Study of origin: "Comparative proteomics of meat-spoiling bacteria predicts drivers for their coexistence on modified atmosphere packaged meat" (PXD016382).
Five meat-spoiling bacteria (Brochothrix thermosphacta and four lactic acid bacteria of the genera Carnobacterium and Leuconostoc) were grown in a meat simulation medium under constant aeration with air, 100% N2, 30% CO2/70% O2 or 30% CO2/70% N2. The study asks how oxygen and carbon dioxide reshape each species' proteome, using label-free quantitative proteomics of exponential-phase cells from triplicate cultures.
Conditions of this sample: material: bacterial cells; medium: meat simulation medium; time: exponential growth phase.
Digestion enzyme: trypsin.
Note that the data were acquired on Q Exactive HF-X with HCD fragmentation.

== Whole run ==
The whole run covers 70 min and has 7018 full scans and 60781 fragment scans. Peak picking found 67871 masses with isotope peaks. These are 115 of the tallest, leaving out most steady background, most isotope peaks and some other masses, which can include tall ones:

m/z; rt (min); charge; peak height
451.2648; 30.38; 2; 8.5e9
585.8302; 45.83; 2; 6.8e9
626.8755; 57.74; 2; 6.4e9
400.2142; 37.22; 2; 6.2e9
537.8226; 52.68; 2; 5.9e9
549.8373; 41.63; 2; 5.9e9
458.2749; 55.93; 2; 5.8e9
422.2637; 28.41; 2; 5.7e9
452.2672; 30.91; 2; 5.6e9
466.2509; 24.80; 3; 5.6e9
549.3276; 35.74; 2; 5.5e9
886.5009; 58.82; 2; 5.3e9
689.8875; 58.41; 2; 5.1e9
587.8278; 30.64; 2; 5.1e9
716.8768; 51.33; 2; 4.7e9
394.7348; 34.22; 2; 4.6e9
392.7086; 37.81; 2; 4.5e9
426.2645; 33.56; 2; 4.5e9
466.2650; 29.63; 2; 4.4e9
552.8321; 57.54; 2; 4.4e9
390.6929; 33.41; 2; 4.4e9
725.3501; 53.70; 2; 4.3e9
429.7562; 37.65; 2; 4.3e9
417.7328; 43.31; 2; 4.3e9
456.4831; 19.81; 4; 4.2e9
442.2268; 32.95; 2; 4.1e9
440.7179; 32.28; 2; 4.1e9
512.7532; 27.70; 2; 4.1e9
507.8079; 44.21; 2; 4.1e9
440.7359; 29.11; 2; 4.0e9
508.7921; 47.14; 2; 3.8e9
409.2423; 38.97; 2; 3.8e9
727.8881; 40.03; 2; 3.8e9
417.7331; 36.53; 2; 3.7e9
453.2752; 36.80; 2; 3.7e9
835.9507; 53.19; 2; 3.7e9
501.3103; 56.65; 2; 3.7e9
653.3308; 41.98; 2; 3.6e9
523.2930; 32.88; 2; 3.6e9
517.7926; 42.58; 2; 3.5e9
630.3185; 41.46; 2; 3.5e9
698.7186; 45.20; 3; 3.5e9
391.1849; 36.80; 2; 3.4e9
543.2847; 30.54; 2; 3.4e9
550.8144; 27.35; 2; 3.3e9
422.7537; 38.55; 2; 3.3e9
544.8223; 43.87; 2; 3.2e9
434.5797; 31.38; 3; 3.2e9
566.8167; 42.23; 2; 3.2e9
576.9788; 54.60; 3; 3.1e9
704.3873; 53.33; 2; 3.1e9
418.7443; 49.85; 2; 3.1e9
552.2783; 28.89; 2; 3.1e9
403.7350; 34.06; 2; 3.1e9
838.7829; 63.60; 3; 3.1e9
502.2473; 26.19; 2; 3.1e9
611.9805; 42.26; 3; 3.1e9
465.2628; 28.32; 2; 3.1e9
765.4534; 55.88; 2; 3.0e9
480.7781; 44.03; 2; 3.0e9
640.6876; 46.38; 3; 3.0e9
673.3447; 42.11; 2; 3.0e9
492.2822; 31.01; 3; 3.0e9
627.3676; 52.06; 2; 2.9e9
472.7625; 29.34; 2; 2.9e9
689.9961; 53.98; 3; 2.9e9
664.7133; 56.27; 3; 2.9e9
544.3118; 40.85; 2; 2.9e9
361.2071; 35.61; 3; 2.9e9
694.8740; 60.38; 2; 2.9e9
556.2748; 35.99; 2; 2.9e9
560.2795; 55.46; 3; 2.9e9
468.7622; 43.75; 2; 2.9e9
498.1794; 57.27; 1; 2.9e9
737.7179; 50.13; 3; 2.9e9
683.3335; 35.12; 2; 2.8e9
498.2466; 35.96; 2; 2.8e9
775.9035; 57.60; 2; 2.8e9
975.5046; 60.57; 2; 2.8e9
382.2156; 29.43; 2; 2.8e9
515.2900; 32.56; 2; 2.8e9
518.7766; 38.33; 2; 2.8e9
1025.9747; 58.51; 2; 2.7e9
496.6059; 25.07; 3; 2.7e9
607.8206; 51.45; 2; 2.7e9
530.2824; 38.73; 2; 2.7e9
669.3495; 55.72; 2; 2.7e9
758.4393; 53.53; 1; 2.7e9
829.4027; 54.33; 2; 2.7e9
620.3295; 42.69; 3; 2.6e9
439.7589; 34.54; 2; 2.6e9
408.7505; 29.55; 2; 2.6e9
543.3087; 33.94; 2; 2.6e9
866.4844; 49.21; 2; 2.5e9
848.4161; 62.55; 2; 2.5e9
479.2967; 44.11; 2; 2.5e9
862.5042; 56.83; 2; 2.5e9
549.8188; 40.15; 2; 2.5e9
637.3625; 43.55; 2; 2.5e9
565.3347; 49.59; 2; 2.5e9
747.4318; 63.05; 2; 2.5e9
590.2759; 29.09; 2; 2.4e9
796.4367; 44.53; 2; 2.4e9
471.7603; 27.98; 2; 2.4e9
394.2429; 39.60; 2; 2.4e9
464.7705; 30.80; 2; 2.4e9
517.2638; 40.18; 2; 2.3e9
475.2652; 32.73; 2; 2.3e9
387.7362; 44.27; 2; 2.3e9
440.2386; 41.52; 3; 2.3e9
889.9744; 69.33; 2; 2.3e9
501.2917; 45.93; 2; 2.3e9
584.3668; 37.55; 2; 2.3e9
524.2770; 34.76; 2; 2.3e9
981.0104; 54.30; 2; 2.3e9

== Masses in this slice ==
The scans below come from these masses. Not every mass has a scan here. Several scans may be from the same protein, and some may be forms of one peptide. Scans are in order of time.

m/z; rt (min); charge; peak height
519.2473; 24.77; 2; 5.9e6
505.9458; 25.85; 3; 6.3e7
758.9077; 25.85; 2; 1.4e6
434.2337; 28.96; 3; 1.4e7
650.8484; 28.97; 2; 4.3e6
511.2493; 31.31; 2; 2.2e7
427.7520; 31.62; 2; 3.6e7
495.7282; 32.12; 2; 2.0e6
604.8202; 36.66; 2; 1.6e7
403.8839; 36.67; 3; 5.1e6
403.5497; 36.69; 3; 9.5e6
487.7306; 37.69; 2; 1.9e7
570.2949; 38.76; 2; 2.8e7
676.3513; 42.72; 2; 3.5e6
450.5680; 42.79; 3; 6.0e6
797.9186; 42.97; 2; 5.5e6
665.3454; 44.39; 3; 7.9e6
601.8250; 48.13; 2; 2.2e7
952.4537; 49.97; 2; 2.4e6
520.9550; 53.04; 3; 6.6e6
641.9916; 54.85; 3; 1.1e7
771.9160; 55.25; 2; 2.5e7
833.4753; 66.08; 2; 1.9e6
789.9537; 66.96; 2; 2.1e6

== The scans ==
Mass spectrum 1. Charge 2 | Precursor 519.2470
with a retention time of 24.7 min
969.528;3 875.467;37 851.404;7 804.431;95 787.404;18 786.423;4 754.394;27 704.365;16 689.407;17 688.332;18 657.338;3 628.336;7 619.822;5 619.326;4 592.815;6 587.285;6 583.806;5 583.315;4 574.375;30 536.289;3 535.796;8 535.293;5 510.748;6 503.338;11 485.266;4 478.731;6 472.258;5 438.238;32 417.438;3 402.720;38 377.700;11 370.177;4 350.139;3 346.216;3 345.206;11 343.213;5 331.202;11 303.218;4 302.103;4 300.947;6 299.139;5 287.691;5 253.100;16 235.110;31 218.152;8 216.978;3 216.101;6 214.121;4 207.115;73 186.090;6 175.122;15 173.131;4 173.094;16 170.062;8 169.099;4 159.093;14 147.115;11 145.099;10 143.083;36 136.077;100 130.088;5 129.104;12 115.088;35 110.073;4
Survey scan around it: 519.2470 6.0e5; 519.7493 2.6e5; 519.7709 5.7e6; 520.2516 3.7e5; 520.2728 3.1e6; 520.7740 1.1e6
First choice: WM(+15.99)GQSTPSK
Reliability: 90%
Source protein: Type-2 restriction enzyme (KII88_03930, A0AB35FYT8)
Annotation: 147.115 -> y1, 331.202 -> y3, 704.365 -> y7, 851.404 -> y8, 129.104 -> y1-H2O, 130.088 -> y1-NH3, 159.093 -> immonium W

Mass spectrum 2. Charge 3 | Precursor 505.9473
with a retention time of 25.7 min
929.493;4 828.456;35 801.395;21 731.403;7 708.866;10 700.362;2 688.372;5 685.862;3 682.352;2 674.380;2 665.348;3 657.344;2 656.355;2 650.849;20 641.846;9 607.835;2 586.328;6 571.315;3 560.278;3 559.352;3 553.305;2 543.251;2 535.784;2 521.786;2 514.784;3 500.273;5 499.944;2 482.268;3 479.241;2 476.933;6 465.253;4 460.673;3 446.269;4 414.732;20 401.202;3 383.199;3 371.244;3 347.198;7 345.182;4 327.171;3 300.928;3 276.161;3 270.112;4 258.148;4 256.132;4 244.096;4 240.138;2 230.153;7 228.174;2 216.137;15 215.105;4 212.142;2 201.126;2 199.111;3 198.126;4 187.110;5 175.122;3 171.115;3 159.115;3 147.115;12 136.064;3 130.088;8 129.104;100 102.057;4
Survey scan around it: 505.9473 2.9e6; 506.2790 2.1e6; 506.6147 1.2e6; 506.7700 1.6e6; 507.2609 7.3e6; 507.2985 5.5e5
First choice: SKENTKPGDIVAEK
Reliability: 99%
Source protein: Glycosyltransferase family 2 protein (KII88_09670, A0AB35G1L2)
Annotation: 147.115 -> y1, 276.161 -> y2, 347.198 -> y3, 446.269 -> y4, 559.352 -> y5, 674.380 -> y6, 731.403 -> y7, 828.456 -> y8, 414.732 -> y8(2+), 586.328 -> y11(2+), 650.849 -> y12(2+), 476.933 -> y13(3+), 216.137 -> b2, 345.182 -> b3, 560.278 -> b5, 688.372 -> b6, 479.241 -> b9(2+), 535.784 -> b10(2+), 129.104 -> y1-H2O, 130.088 -> y1-NH3, 258.148 -> y2-H2O, 641.846 -> y12-H2O(2+), 198.126 -> b2-H2O, 199.111 -> b2-NH3, 327.171 -> b3-H2O, 543.251 -> b5-NH3, 499.944 -> p-H2O(3+), 500.273 -> p-NH3(3+), 171.115 -> internal VA, 212.142 -> internal TK-H2O, 230.153 -> internal TK, 244.096 -> internal EN, 270.112 -> internal PGD, 383.199 -> internal PGDI, 482.268 -> internal PGDIV, 553.305 -> internal PGDIVA, 102.057 -> immonium E

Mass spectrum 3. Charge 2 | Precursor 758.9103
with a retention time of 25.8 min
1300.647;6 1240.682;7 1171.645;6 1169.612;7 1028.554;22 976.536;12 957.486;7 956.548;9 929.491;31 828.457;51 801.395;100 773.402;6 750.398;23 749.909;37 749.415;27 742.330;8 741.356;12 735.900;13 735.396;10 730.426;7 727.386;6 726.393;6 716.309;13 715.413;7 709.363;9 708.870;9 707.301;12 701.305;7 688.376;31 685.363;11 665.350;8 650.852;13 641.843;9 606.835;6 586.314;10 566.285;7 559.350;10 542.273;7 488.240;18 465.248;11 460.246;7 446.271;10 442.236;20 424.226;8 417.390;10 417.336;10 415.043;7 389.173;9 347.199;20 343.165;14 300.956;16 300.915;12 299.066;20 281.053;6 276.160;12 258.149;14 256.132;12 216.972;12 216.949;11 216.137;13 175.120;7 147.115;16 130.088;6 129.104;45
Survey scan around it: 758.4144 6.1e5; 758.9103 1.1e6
First choice: SKENTKPGDIVAEK isolated at M+1
Reliability: 90%
Source protein: Glycosyltransferase family 2 protein (KII88_09670, A0AB35G1L2)
Annotation: 147.115 -> y1, 276.160 -> y2, 347.199 -> y3, 446.271 -> y4, 559.350 -> y5, 828.457 -> y8, 956.548 -> y9, 1171.645 -> y11, 586.314 -> y11(2+), 650.852 -> y12(2+), 216.137 -> b2, 688.376 -> b6, 957.486 -> b9, 1169.612 -> b11, 1240.682 -> b12, 685.363 -> b13(2+), 129.104 -> y1-H2O, 130.088 -> y1-NH3, 258.149 -> y2-H2O, 641.843 -> y12-H2O(2+), 542.273 -> b5-H2O, 749.415 -> p-H2O(2+), 749.909 -> p-NH3(2+)

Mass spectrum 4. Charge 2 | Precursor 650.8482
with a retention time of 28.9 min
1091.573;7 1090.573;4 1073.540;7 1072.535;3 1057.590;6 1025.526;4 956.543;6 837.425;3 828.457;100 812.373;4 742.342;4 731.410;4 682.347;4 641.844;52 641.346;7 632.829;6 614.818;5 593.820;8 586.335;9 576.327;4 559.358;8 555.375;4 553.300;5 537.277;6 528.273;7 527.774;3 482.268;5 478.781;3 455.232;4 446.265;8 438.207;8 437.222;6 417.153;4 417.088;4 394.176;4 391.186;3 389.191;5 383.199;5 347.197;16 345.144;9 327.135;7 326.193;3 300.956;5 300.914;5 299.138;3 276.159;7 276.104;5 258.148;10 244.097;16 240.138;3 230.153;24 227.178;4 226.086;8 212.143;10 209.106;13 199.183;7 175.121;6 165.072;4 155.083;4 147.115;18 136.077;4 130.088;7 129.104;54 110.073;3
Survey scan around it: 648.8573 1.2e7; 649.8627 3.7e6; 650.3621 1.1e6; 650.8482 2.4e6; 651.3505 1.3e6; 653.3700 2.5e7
Compared with scan 2, the neutral mass is about 215.14 Da lighter. Shared peaks include that scan's y1, y2, y3, y4, y5, y7, y8 and y11(2+). Shifted by that mass: that scan's b5 to 345.144 (b3 here).
First choice: ENTKPGDIVAEK
Reliability: 99%
Source protein: Glycosyltransferase family 2 protein (KII88_09670, A0AB35G1L2)
Annotation: 147.115 -> y1, 276.159 -> y2, 347.197 -> y3, 446.265 -> y4, 559.358 -> y5, 731.410 -> y7, 828.457 -> y8, 956.543 -> y9, 478.781 -> y9(2+), 1057.590 -> y10, 586.335 -> y11(2+), 244.097 -> b2, 345.144 -> b3, 742.342 -> b7, 1025.526 -> b10, 129.104 -> y1-H2O, 130.088 -> y1-NH3, 258.148 -> y2-H2O, 226.086 -> b2-H2O, 327.135 -> b3-H2O, 455.232 -> b4-H2O, 837.425 -> b8-H2O, 641.844 -> p-H2O(2+), 155.083 -> internal PG, 212.143 -> internal TK-H2O, 230.153 -> internal TK, 383.199 -> internal PGDI, 482.268 -> internal PGDIV, 553.300 -> internal PGDIVA

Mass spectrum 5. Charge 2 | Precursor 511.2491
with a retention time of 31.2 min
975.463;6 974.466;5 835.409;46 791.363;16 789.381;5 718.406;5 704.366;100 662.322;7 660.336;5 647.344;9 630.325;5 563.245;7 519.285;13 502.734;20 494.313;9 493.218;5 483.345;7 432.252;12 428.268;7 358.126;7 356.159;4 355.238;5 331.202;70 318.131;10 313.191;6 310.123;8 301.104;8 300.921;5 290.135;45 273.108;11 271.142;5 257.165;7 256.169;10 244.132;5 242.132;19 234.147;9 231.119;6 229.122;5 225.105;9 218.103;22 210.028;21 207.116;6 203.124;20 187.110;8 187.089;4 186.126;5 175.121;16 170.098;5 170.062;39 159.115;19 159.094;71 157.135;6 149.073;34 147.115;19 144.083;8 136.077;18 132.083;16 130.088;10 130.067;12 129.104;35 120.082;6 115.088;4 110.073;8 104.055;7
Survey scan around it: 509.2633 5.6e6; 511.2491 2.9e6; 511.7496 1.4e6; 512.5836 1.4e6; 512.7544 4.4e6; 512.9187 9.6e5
Relative to scan 1, this peptide measures about 16.00 Da lighter. Recurring here: that scan's y1, y3 and y7. Moved by the same mass: that scan's y8 to 835.409.
First choice: WMGQSTPSK
Reliability: 99%
Source protein: Type-2 restriction enzyme (KII88_03930, A0AB35FYT8)
Annotation: 147.115 -> y1, 234.147 -> y2, 331.202 -> y3, 432.252 -> y4, 519.285 -> y5, 647.344 -> y6, 704.366 -> y7, 835.409 -> y8, 318.131 -> b2, 129.104 -> y1-H2O, 130.088 -> y1-NH3, 313.191 -> y3-H2O, 290.135 -> a2, 502.734 -> p-NH3(2+), 104.055 -> immonium M, 159.094 -> immonium W

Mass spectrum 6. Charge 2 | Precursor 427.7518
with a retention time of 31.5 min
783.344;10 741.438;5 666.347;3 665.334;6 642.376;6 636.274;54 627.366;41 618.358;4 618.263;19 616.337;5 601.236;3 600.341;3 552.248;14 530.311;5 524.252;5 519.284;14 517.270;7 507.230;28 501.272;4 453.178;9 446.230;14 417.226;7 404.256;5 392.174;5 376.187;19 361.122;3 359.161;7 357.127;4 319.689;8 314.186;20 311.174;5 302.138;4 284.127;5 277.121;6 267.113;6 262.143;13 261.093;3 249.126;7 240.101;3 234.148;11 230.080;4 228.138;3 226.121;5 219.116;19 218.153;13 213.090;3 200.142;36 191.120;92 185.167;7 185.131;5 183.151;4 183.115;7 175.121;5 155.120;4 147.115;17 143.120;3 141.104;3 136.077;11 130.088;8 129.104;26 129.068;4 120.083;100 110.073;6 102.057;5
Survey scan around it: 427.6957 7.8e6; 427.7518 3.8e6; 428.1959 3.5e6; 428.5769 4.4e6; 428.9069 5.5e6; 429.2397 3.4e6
First choice: NLPINQR
Reliability: 40%
Source protein: Type-2 restriction enzyme (KII88_03930, A0AB35FYT8), if the peptide is right
Annotation: 175.121 -> y1, 417.226 -> y3, 530.311 -> y4, 627.366 -> y5, 314.186 -> y5(2+), 228.138 -> b2, 200.142 -> a2
Looks chimeric with: HEGEVIVAPDSK/3 at m/z 427.56, with 147.115 -> y1, 234.148 -> y2, 267.113 -> b2, 446.230 -> y4, 453.178 -> b4, 517.270 -> y5, 552.248 -> b5, 616.337 -> y6, 665.334 -> b6

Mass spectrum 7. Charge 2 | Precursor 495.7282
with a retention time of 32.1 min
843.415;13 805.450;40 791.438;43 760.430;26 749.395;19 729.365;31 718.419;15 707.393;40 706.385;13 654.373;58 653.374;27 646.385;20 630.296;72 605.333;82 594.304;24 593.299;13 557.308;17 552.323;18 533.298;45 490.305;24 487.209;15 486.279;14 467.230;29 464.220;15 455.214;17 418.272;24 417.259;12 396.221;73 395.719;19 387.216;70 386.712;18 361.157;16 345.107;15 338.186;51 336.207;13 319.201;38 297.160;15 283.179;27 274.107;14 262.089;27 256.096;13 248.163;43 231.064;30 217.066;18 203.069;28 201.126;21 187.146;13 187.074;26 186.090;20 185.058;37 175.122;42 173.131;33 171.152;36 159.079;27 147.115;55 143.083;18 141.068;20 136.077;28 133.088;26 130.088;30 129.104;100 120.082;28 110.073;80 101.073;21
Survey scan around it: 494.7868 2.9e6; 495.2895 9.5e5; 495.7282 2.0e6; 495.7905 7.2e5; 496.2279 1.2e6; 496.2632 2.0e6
First choice: M(+15.99)NVYEYR
Reliability: 99%
Source protein: Type-2 restriction enzyme (KII88_03930, A0AB35FYT8)
Annotation: 175.122 -> y1, 338.186 -> y2, 467.230 -> y3, 630.296 -> y4, 729.365 -> y5, 843.415 -> y6, 262.089 -> b2, 361.157 -> b3, 297.160 -> b3-CH4SO, 487.209 -> p-NH3(2+), 136.077 -> immonium Y
Looks chimeric with: DDNLDVATK/2 at m/z 495.75, with 147.115 -> y1, 231.064 -> b2, 248.163 -> y2, 319.201 -> y3, 345.107 -> b3, 418.272 -> y4, 533.298 -> y5, 646.385 -> y6, 760.430 -> y7

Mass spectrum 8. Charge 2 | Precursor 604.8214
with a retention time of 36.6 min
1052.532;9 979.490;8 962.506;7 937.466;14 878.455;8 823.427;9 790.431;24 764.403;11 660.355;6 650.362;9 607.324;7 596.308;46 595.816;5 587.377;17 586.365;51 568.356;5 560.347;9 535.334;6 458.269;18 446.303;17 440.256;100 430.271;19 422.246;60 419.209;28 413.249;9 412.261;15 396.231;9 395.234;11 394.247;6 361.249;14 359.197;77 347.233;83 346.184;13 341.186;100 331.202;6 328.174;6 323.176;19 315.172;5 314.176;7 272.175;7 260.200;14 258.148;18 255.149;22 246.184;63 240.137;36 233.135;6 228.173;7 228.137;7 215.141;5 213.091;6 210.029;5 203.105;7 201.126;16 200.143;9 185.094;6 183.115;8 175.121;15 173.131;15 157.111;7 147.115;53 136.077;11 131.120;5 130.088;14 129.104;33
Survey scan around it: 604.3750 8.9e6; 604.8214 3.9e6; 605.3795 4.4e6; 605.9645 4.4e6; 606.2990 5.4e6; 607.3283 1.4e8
First choice: RFDGALYNPR
Reliability: 99%
Source protein: Type-2 restriction enzyme (KII88_03930, A0AB35FYT8)
Annotation: 175.121 -> y1, 272.175 -> y2, 790.431 -> y7, 1052.532 -> y9, 419.209 -> b3, 660.355 -> b6, 823.427 -> b7, 937.466 -> b8, 157.111 -> y1-H2O, 255.149 -> y2-NH3, 323.176 -> y5-NH3(2+), 595.816 -> p-H2O(2+), 596.308 -> p-NH3(2+), 136.077 -> immonium Y

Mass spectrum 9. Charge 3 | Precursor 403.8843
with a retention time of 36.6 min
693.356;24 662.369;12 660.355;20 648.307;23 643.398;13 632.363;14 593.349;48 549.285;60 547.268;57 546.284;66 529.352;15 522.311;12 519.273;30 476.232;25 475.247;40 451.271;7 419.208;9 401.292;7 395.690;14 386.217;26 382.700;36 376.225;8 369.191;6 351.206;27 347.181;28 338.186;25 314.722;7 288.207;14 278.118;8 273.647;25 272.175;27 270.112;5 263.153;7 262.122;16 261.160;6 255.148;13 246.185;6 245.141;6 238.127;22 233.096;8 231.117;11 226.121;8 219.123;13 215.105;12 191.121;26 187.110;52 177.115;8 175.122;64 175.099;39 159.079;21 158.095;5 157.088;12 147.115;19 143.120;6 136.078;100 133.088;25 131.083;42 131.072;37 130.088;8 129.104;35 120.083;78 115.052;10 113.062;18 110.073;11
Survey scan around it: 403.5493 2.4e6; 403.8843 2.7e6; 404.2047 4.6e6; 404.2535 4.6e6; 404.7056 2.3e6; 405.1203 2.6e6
First choice: RFDGALYNPR isolated at M+1
Reliability: 99%
Source protein: Type-2 restriction enzyme (KII88_03930, A0AB35FYT8)
Annotation: 175.122 -> y1, 272.175 -> y2, 386.217 -> y3, 549.285 -> y4, 662.369 -> y5, 419.208 -> b3, 476.232 -> b4, 547.268 -> b5, 660.355 -> b6, 158.095 -> y1-NH3, 255.148 -> y2-NH3, 369.191 -> y3-NH3, 519.273 -> a5, 632.363 -> a6, 120.083 -> immonium F, 136.078 -> immonium Y

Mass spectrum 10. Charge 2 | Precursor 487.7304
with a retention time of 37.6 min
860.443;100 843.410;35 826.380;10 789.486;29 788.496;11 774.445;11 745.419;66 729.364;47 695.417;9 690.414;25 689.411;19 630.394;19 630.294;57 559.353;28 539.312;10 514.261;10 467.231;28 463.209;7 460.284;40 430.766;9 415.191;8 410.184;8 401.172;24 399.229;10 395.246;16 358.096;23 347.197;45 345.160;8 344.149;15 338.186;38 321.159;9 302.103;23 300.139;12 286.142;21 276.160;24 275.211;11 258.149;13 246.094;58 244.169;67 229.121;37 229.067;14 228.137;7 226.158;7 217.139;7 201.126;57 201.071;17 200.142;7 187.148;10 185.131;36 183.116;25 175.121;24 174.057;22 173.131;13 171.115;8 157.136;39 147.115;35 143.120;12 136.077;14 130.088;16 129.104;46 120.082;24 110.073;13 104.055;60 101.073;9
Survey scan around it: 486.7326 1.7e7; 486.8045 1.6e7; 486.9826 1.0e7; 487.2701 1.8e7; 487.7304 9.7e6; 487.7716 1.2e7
Against scan 7, this peptide measures about 16.00 Da lighter. Shared peaks include that scan's y1, y2, y3, y4, y5 and y6. Moved by the same mass: scan 7's b2 to 246.094, b3 to 345.160.
First choice: MNVYEYR
Reliability: 99%
Source protein: Type-2 restriction enzyme (KII88_03930, A0AB35FYT8)
Annotation: 175.121 -> y1, 338.186 -> y2, 467.231 -> y3, 630.294 -> y4, 729.364 -> y5, 843.410 -> y6, 246.094 -> b2, 345.160 -> b3, 321.159 -> y2-NH3, 826.380 -> y6-NH3, 229.067 -> b2-NH3, 104.055 -> immonium M, 136.077 -> immonium Y

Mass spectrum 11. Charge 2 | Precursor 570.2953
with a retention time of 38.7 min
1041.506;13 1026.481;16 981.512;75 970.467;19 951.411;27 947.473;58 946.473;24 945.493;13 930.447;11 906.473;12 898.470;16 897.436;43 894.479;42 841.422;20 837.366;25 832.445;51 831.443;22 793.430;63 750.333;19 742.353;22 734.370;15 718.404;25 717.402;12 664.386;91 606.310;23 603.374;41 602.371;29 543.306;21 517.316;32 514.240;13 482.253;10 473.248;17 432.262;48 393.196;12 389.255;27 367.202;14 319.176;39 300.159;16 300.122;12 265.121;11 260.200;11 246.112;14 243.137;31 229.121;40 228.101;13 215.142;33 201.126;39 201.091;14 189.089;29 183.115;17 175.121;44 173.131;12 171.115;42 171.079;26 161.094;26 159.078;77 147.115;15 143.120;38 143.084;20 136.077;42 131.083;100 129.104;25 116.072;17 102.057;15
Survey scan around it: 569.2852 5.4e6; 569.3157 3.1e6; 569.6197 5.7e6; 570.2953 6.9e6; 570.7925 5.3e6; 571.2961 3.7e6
First choice: SASTEFQTLR
Reliability: 99%
Source protein: Type-2 restriction enzyme (KII88_03930, A0AB35FYT8)
Annotation: 175.121 -> y1, 389.255 -> y3, 517.316 -> y4, 664.386 -> y5, 793.430 -> y6, 894.479 -> y7, 981.512 -> y8, 159.078 -> b2, 246.112 -> b3, 482.253 -> y8-H2O(2+), 228.101 -> b3-H2O, 131.083 -> a2, 102.057 -> immonium E

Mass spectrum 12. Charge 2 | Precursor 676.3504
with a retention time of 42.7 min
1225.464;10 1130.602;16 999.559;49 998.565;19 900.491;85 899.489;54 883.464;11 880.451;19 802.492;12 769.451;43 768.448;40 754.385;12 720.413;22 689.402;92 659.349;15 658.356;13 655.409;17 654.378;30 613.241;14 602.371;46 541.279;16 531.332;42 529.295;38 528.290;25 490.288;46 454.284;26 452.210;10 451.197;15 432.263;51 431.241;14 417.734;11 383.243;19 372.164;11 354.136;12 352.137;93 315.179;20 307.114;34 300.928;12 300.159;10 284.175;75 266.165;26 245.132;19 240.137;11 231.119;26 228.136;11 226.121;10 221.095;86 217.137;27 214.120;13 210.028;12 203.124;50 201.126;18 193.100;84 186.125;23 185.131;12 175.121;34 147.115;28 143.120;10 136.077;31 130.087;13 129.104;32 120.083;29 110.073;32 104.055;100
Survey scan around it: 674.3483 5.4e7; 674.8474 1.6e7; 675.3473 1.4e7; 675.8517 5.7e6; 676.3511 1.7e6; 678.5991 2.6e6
First choice: GYMVMNSIAVHK isolated at M+2
Reliability: 99%
Source protein: Glycosyltransferase family 2 protein (KII88_09670, A0AB35G1L2)
Annotation: 147.115 -> y1, 284.175 -> y2, 383.243 -> y3, 454.284 -> y4, 768.448 -> y7, 899.489 -> y8, 998.565 -> y9, 221.095 -> b2, 352.137 -> b3, 129.104 -> y1-H2O, 130.087 -> y1-NH3, 266.165 -> y2-H2O, 193.100 -> a2, 104.055 -> immonium M, 110.073 -> immonium H, 136.077 -> immonium Y, 769.451 -> y7 M+1, 900.491 -> y8 M+1

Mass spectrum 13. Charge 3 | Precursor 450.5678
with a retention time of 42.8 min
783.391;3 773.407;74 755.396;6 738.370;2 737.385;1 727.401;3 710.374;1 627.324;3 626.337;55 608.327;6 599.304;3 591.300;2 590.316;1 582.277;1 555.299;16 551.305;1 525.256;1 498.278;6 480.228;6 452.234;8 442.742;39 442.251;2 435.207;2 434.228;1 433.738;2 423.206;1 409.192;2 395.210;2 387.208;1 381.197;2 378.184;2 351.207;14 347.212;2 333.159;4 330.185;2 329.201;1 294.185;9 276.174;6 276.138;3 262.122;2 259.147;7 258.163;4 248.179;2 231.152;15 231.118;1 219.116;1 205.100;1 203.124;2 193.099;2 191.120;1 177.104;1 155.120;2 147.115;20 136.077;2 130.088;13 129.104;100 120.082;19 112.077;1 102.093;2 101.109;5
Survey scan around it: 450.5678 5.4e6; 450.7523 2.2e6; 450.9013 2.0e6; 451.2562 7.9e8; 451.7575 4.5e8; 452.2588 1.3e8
First choice: GYMVMNSIAVHK
Reliability: 60%
Source protein: Glycosyltransferase family 2 protein (KII88_09670, A0AB35G1L2), if the peptide is right
Annotation: 147.115 -> y1, 129.104 -> y1-H2O, 130.088 -> y1-NH3, 193.099 -> a2, 136.077 -> immonium Y

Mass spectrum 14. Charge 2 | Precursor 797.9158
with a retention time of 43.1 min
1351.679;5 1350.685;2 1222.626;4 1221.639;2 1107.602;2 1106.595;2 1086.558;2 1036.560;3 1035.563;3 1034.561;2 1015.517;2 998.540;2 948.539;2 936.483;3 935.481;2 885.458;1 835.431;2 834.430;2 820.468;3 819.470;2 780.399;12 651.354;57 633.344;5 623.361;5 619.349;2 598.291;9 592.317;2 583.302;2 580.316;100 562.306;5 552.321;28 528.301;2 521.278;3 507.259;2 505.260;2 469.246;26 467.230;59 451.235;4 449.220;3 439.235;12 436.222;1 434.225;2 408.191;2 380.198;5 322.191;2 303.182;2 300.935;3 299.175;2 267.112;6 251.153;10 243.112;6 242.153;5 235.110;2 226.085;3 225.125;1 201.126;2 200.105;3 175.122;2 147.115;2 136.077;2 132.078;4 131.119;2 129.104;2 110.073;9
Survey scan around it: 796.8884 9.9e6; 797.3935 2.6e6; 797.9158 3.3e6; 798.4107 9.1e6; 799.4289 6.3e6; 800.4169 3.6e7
First choice: none found

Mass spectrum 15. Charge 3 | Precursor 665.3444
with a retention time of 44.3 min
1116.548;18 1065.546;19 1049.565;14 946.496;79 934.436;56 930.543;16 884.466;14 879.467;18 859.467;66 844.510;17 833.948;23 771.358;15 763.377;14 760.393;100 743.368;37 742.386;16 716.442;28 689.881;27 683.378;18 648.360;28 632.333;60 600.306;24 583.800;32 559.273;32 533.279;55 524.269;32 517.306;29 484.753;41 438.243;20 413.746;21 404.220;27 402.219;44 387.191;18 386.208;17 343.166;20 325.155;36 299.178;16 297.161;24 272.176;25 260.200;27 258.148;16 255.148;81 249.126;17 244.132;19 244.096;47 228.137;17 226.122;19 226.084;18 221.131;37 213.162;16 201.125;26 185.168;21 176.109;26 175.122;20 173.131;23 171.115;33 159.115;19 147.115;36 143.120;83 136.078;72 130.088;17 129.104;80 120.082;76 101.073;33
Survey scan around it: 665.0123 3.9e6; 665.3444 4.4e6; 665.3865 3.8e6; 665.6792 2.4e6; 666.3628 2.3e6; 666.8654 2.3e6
First choice: DKLDQYGNLSVQDIQEK isolated at M+1
Reliability: 99%
Source protein: Type-2 restriction enzyme (KII88_03930, A0AB35FYT8)
Annotation: 147.115 -> y1, 404.220 -> y3, 517.306 -> y4, 632.333 -> y5, 760.393 -> y6, 859.467 -> y7, 946.496 -> y8, 244.132 -> b2, 600.306 -> b5, 763.377 -> b6, 934.436 -> b8, 524.269 -> b9(2+), 129.104 -> y1-H2O, 130.088 -> y1-NH3, 258.148 -> y2-H2O, 386.208 -> y3-H2O, 387.191 -> y3-NH3, 742.386 -> y6-H2O, 743.368 -> y6-NH3, 226.122 -> b2-H2O, 1116.548 -> b10-H2O, 559.273 -> b10-NH3(2+), 343.166 -> internal VQD, 101.073 -> immonium Q, 136.078 -> immonium Y

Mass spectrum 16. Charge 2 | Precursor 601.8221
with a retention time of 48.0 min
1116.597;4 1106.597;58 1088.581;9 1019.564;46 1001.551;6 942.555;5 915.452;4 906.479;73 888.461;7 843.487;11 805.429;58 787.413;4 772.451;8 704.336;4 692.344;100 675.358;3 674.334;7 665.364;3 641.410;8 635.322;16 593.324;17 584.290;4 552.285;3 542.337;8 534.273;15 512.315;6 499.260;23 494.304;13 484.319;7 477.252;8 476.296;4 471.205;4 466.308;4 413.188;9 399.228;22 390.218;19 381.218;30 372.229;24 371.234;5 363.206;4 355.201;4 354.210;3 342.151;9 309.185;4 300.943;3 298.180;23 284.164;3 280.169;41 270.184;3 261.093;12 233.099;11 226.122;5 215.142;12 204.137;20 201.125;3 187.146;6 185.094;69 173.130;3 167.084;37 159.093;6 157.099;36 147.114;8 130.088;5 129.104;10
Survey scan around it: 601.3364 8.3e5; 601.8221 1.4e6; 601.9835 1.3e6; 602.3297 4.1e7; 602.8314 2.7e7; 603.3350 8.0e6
First choice: EMVAMVGLPQK
Reliability: 90%
Source protein: Glycosyltransferase family 2 protein (KII88_09670, A0AB35G1L2)
Annotation: 147.114 -> y1, 372.229 -> y3, 542.337 -> y5, 641.410 -> y6, 772.451 -> y7, 843.487 -> y8, 942.555 -> y9, 261.093 -> b2, 129.104 -> y1-H2O, 130.088 -> y1-NH3, 355.201 -> y3-NH3, 342.151 -> b3-H2O, 413.188 -> b4-H2O, 233.099 -> a2

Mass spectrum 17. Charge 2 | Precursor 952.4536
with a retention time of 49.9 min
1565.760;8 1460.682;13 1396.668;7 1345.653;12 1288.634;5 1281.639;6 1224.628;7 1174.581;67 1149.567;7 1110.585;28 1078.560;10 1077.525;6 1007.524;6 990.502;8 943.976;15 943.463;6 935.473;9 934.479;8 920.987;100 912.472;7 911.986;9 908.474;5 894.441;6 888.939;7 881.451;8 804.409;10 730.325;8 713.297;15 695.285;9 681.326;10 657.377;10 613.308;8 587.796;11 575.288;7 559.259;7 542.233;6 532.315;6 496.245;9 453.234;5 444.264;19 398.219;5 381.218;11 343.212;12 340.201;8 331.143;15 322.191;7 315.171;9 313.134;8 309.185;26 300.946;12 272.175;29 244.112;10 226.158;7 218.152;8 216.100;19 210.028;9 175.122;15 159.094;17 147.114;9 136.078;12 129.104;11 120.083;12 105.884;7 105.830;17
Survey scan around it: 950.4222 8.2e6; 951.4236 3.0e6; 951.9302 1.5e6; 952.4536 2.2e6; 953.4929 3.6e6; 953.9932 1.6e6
First choice: WGSIDGNPSWM(+15.99)NVTAPR
Reliability: 99%
Source protein: Glycosyltransferase family 2 protein (KII88_09670, A0AB35G1L2)
Annotation: 175.122 -> y1, 272.175 -> y2, 343.212 -> y3, 444.264 -> y4, 657.377 -> y6, 804.409 -> y7, 990.502 -> y8, 1077.525 -> y9, 1174.581 -> y10, 587.796 -> y10(2+), 1288.634 -> y11, 1345.653 -> y12, 1460.682 -> y13, 244.112 -> b2, 331.143 -> b3, 559.259 -> b5, 730.325 -> b7, 1110.585 -> y10-CH4SO, 1224.628 -> y11-CH4SO, 313.134 -> b3-H2O, 713.297 -> b7-NH3, 943.463 -> p-H2O(2+), 315.171 -> internal NVT, 159.094 -> immonium W
Looks chimeric with: KPNPEDAAALAM(+15.99)AIDYAK/2 at m/z 952.99, with 147.114 -> y1, 218.152 -> y2, 226.158 -> b2, 340.201 -> b3, 381.218 -> y3, 496.245 -> y4, 681.326 -> b6, 894.441 -> b9, 1007.524 -> b10

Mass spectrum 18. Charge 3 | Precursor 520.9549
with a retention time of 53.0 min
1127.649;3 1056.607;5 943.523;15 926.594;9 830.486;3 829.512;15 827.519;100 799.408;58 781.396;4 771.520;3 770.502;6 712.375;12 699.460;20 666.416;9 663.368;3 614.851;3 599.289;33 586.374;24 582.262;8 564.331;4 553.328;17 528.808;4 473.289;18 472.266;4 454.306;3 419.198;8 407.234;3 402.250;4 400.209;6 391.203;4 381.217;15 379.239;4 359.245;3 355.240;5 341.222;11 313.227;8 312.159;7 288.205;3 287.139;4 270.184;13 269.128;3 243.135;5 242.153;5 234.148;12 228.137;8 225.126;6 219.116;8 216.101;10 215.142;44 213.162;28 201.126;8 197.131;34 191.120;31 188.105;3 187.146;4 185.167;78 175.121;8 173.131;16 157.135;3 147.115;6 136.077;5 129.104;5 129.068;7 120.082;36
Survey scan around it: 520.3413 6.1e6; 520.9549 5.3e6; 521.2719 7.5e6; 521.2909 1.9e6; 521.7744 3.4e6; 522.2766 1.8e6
First choice: AFNTAINYLGHALR
Reliability: 99%
Source protein: Regulatory protein RecX (recX, A0ABS7V2L1)
Annotation: 175.121 -> y1, 288.205 -> y2, 359.245 -> y3, 553.328 -> y5, 666.416 -> y6, 943.523 -> y8, 472.266 -> y8(2+), 1056.607 -> y9, 528.808 -> y9(2+), 1127.649 -> y10, 564.331 -> y10(2+), 614.851 -> y11(2+), 219.116 -> b2, 191.120 -> a2, 120.082 -> immonium F, 136.077 -> immonium Y
Looks chimeric with: IVGALLANIR/2 at m/z 520.34, with 213.162 -> b2, 270.184 -> b3, 341.222 -> b4, 402.250 -> y3, 454.306 -> b5, 473.289 -> y4, 586.374 -> y5, 699.460 -> y6, 770.502 -> y7, 827.519 -> y8, 926.594 -> y9

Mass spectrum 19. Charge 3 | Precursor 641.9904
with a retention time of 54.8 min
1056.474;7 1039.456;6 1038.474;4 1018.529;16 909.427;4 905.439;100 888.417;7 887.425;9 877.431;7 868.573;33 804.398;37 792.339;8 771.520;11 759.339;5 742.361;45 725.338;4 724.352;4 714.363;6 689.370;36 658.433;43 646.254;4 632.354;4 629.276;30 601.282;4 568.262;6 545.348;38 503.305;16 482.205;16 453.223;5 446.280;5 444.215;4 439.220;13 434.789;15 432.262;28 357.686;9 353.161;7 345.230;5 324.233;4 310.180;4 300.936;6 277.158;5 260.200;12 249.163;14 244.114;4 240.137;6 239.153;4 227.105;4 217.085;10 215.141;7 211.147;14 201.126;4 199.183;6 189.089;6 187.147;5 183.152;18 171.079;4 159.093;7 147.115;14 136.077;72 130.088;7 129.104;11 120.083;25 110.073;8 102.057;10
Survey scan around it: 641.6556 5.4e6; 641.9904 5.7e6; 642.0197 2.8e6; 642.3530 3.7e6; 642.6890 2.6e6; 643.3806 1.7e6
First choice: TNHEFIYITDGEGWLK isolated at M+1
Reliability: 99%
Source protein: Type-2 restriction enzyme (KII88_03930, A0AB35FYT8)
Annotation: 147.115 -> y1, 260.200 -> y2, 446.280 -> y3, 503.305 -> y4, 632.354 -> y5, 689.370 -> y6, 804.398 -> y7, 905.439 -> y8, 453.223 -> y8(2+), 1018.529 -> y9, 353.161 -> b3, 482.205 -> b4, 629.276 -> b5, 742.361 -> b6, 129.104 -> y1-H2O, 130.088 -> y1-NH3, 888.417 -> y8-NH3, 724.352 -> b6-H2O, 725.338 -> b6-NH3, 444.215 -> b7-H2O(2+), 601.282 -> a5, 714.363 -> a6, 187.147 -> internal IT-CO, 189.089 -> internal TD-CO, 215.141 -> internal IT, 217.085 -> internal TD, 249.163 -> internal IY-CO, 277.158 -> internal IY, 102.057 -> immonium E, 110.073 -> immonium H, 120.083 -> immonium F, 136.077 -> immonium Y, 159.093 -> immonium W

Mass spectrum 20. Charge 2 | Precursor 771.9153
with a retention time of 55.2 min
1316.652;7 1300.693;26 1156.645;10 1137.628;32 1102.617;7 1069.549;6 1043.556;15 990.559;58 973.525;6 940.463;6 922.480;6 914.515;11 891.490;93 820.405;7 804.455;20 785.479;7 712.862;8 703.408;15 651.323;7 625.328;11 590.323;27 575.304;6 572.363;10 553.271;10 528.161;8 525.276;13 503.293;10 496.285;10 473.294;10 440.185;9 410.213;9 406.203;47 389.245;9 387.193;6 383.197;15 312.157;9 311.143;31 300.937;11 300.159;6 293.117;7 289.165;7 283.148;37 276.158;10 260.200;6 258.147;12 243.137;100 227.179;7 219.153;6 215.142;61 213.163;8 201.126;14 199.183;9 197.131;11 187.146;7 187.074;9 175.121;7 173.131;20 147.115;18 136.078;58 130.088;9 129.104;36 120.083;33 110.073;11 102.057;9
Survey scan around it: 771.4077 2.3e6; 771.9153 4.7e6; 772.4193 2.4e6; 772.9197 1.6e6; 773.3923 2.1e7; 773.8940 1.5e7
First choice: LEYFVSTLSNIEK
Reliability: 99%
Source protein: Type-2 restriction enzyme (KII88_03930, A0AB35FYT8)
Annotation: 147.115 -> y1, 276.158 -> y2, 389.245 -> y3, 503.293 -> y4, 590.323 -> y5, 703.408 -> y6, 804.455 -> y7, 891.490 -> y8, 990.559 -> y9, 1137.628 -> y10, 1300.693 -> y11, 243.137 -> b2, 406.203 -> b3, 553.271 -> b4, 129.104 -> y1-H2O, 130.088 -> y1-NH3, 258.147 -> y2-H2O, 973.525 -> y9-NH3, 215.142 -> a2, 525.276 -> a4, 173.131 -> internal LS-CO, 201.126 -> internal LS, 283.148 -> internal YF-CO, 293.117 -> internal EY, 311.143 -> internal YF, 410.213 -> internal YFV, 440.185 -> internal EYF, 102.057 -> immonium E, 120.083 -> immonium F, 136.078 -> immonium Y

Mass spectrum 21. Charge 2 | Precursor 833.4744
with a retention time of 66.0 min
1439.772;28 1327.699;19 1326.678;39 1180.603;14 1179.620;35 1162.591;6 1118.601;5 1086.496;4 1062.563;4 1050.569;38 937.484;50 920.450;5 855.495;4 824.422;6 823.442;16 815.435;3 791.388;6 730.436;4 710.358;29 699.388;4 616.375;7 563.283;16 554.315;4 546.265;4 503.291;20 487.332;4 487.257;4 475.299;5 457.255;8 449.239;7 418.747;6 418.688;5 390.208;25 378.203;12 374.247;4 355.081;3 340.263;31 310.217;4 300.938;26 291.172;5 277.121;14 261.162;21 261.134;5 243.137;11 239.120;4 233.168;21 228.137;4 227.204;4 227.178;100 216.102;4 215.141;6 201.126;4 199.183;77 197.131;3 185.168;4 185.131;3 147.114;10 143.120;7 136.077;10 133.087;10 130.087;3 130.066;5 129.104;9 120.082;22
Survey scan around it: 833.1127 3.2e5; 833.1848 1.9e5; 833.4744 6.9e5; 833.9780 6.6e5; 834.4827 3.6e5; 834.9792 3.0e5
First choice: IILFEINLFNASGSK
Reliability: 99%
Source protein: Type-2 restriction enzyme (KII88_03930, A0AB35FYT8)
Annotation: 147.114 -> y1, 291.172 -> y3, 378.203 -> y4, 449.239 -> y5, 563.283 -> y6, 710.358 -> y7, 823.442 -> y8, 937.484 -> y9, 1050.569 -> y10, 1179.620 -> y11, 1326.678 -> y12, 1439.772 -> y13, 227.178 -> b2, 340.263 -> b3, 487.332 -> b4, 616.375 -> b5, 129.104 -> y1-H2O, 130.087 -> y1-NH3, 546.265 -> y6-NH3, 920.450 -> y9-NH3, 1162.591 -> y11-NH3, 199.183 -> a2, 215.141 -> internal EI-CO, 216.102 -> internal ASG, 228.137 -> internal IN, 233.168 -> internal LF-CO, 243.137 -> internal EI, 261.162 -> internal LF, 277.121 -> internal FE, 374.247 -> internal ILF, 390.208 -> internal LFE, 503.291 -> internal ILFE, 120.082 -> immonium F

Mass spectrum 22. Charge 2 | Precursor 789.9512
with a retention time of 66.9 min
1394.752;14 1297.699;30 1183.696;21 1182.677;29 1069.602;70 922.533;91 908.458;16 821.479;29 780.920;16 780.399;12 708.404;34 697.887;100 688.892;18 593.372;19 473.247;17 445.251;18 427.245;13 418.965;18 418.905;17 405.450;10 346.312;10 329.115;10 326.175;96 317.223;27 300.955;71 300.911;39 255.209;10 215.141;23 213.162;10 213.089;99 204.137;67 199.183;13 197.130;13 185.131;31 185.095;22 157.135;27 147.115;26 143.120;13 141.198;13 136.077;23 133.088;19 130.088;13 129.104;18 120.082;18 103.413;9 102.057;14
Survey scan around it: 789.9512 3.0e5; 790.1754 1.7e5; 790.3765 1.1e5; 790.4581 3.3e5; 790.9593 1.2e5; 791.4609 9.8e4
First choice: LAPDLFTLDYLIGK
Reliability: 99%
Source protein: Type-2 restriction enzyme (KII88_03930, A0AB35FYT8)
Annotation: 147.115 -> y1, 204.137 -> y2, 317.223 -> y3, 593.372 -> y5, 708.404 -> y6, 821.479 -> y7, 922.533 -> y8, 1069.602 -> y9, 1182.677 -> y10, 1297.699 -> y11, 1394.752 -> y12, 697.887 -> y12(2+), 185.131 -> b2, 129.104 -> y1-H2O, 130.088 -> y1-NH3, 688.892 -> y12-H2O(2+), 157.135 -> a2, 185.095 -> internal PD-CO, 197.130 -> internal TL-H2O, 213.089 -> internal PD, 215.141 -> internal TL, 326.175 -> internal PDL, 473.247 -> internal PDLF, 120.082 -> immonium F, 136.077 -> immonium Y

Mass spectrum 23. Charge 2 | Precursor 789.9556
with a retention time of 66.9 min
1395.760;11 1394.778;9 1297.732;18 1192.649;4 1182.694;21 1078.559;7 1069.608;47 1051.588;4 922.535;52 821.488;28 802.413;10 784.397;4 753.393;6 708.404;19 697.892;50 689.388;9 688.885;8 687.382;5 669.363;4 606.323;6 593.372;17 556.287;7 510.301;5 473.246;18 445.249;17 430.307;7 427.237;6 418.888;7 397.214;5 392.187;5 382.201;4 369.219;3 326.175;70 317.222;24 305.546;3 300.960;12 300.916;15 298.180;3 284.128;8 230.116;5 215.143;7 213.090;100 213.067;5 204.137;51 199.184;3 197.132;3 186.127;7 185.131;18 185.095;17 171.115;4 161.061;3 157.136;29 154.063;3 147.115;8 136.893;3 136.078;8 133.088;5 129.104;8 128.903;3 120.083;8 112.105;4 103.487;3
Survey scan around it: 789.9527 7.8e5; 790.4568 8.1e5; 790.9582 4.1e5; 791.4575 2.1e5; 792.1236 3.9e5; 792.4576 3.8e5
The same precursor as scan 22 and at about the same time. Shared peaks include that scan's y5, y6, y7, y8, y9, y10, y12 and y12(2+).
First choice: LAPDLFTLDYLIGK
Reliability: 99%
Source protein: Type-2 restriction enzyme (KII88_03930, A0AB35FYT8)
Annotation: 147.115 -> y1, 204.137 -> y2, 317.222 -> y3, 430.307 -> y4, 593.372 -> y5, 708.404 -> y6, 821.488 -> y7, 922.535 -> y8, 1069.608 -> y9, 1182.694 -> y10, 1297.732 -> y11, 1394.778 -> y12, 697.892 -> y12(2+), 185.131 -> b2, 397.214 -> b4, 510.301 -> b5, 129.104 -> y1-H2O, 186.127 -> y2-H2O, 1051.588 -> y9-H2O, 688.885 -> y12-H2O(2+), 157.136 -> a2, 369.219 -> a4, 171.115 -> internal IG, 185.095 -> internal PD-CO, 197.132 -> internal TL-H2O, 213.090 -> internal PD, 215.143 -> internal TL, 284.128 -> internal APD, 326.175 -> internal PDL, 392.187 -> internal LDY, 473.246 -> internal PDLF, 687.382 -> internal PDLFTL, 120.083 -> immonium F, 136.078 -> immonium Y, 689.388 -> y12-H2O(2+) M+1

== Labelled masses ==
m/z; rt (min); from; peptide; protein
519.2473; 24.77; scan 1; WM(+15.99)GQSTPSK; Type-2 restriction enzyme (A0AB35FYT8)
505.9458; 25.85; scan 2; SKENTKPGDIVAEK; Glycosyltransferase family 2 protein (A0AB35G1L2)
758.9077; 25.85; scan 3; SKENTKPGDIVAEK isolated at M+1; Glycosyltransferase family 2 protein (A0AB35G1L2)
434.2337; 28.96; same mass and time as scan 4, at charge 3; ENTKPGDIVAEK; Glycosyltransferase family 2 protein (A0AB35G1L2)
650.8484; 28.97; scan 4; ENTKPGDIVAEK; Glycosyltransferase family 2 protein (A0AB35G1L2)
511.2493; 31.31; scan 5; WMGQSTPSK; Type-2 restriction enzyme (A0AB35FYT8)
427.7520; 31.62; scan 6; NLPINQR (only a guess); Type-2 restriction enzyme (A0AB35FYT8), if the peptide is right
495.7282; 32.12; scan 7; M(+15.99)NVYEYR; Type-2 restriction enzyme (A0AB35FYT8)
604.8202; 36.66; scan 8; RFDGALYNPR; Type-2 restriction enzyme (A0AB35FYT8)
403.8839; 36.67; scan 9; RFDGALYNPR isolated at M+1; Type-2 restriction enzyme (A0AB35FYT8)
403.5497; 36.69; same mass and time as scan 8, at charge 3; RFDGALYNPR; Type-2 restriction enzyme (A0AB35FYT8)
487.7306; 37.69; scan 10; MNVYEYR; Type-2 restriction enzyme (A0AB35FYT8)
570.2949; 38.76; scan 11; SASTEFQTLR; Type-2 restriction enzyme (A0AB35FYT8)
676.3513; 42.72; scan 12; GYMVMNSIAVHK isolated at M+2; Glycosyltransferase family 2 protein (A0AB35G1L2)
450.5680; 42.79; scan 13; GYMVMNSIAVHK (uncertain); Glycosyltransferase family 2 protein (A0AB35G1L2), if the peptide is right
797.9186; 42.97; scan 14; no label; -
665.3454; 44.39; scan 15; DKLDQYGNLSVQDIQEK isolated at M+1; Type-2 restriction enzyme (A0AB35FYT8)
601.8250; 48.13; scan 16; EMVAMVGLPQK; Glycosyltransferase family 2 protein (A0AB35G1L2)
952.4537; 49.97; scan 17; WGSIDGNPSWM(+15.99)NVTAPR; Glycosyltransferase family 2 protein (A0AB35G1L2)
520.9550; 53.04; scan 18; AFNTAINYLGHALR; recX
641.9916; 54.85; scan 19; TNHEFIYITDGEGWLK isolated at M+1; Type-2 restriction enzyme (A0AB35FYT8)
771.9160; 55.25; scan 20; LEYFVSTLSNIEK; Type-2 restriction enzyme (A0AB35FYT8)
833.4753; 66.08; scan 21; IILFEINLFNASGSK; Type-2 restriction enzyme (A0AB35FYT8)
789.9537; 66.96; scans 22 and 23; LAPDLFTLDYLIGK; Type-2 restriction enzyme (A0AB35FYT8)

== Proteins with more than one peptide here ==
- Scans 1, 5, 7, 8, 9, 10, 11, 15, 19, 20, 21, 22 and 23: 9 peptides of Type-2 restriction enzyme (KII88_03930, A0AB35FYT8). These scans cover residues 5-11, 19-31, 50-63, 91-107, 187-195, 212-221, 225-239, 242-251 and 257-272 of its 306 residues. Scan 6 may belong here too.
- Scans 2, 3, 4, 12, 16 and 17: 5 peptides of Glycosyltransferase family 2 protein (KII88_09670, A0AB35G1L2). These scans cover residues 126-142, 173-183 and 204-229 of its 324 residues. Scan 13 may belong here too.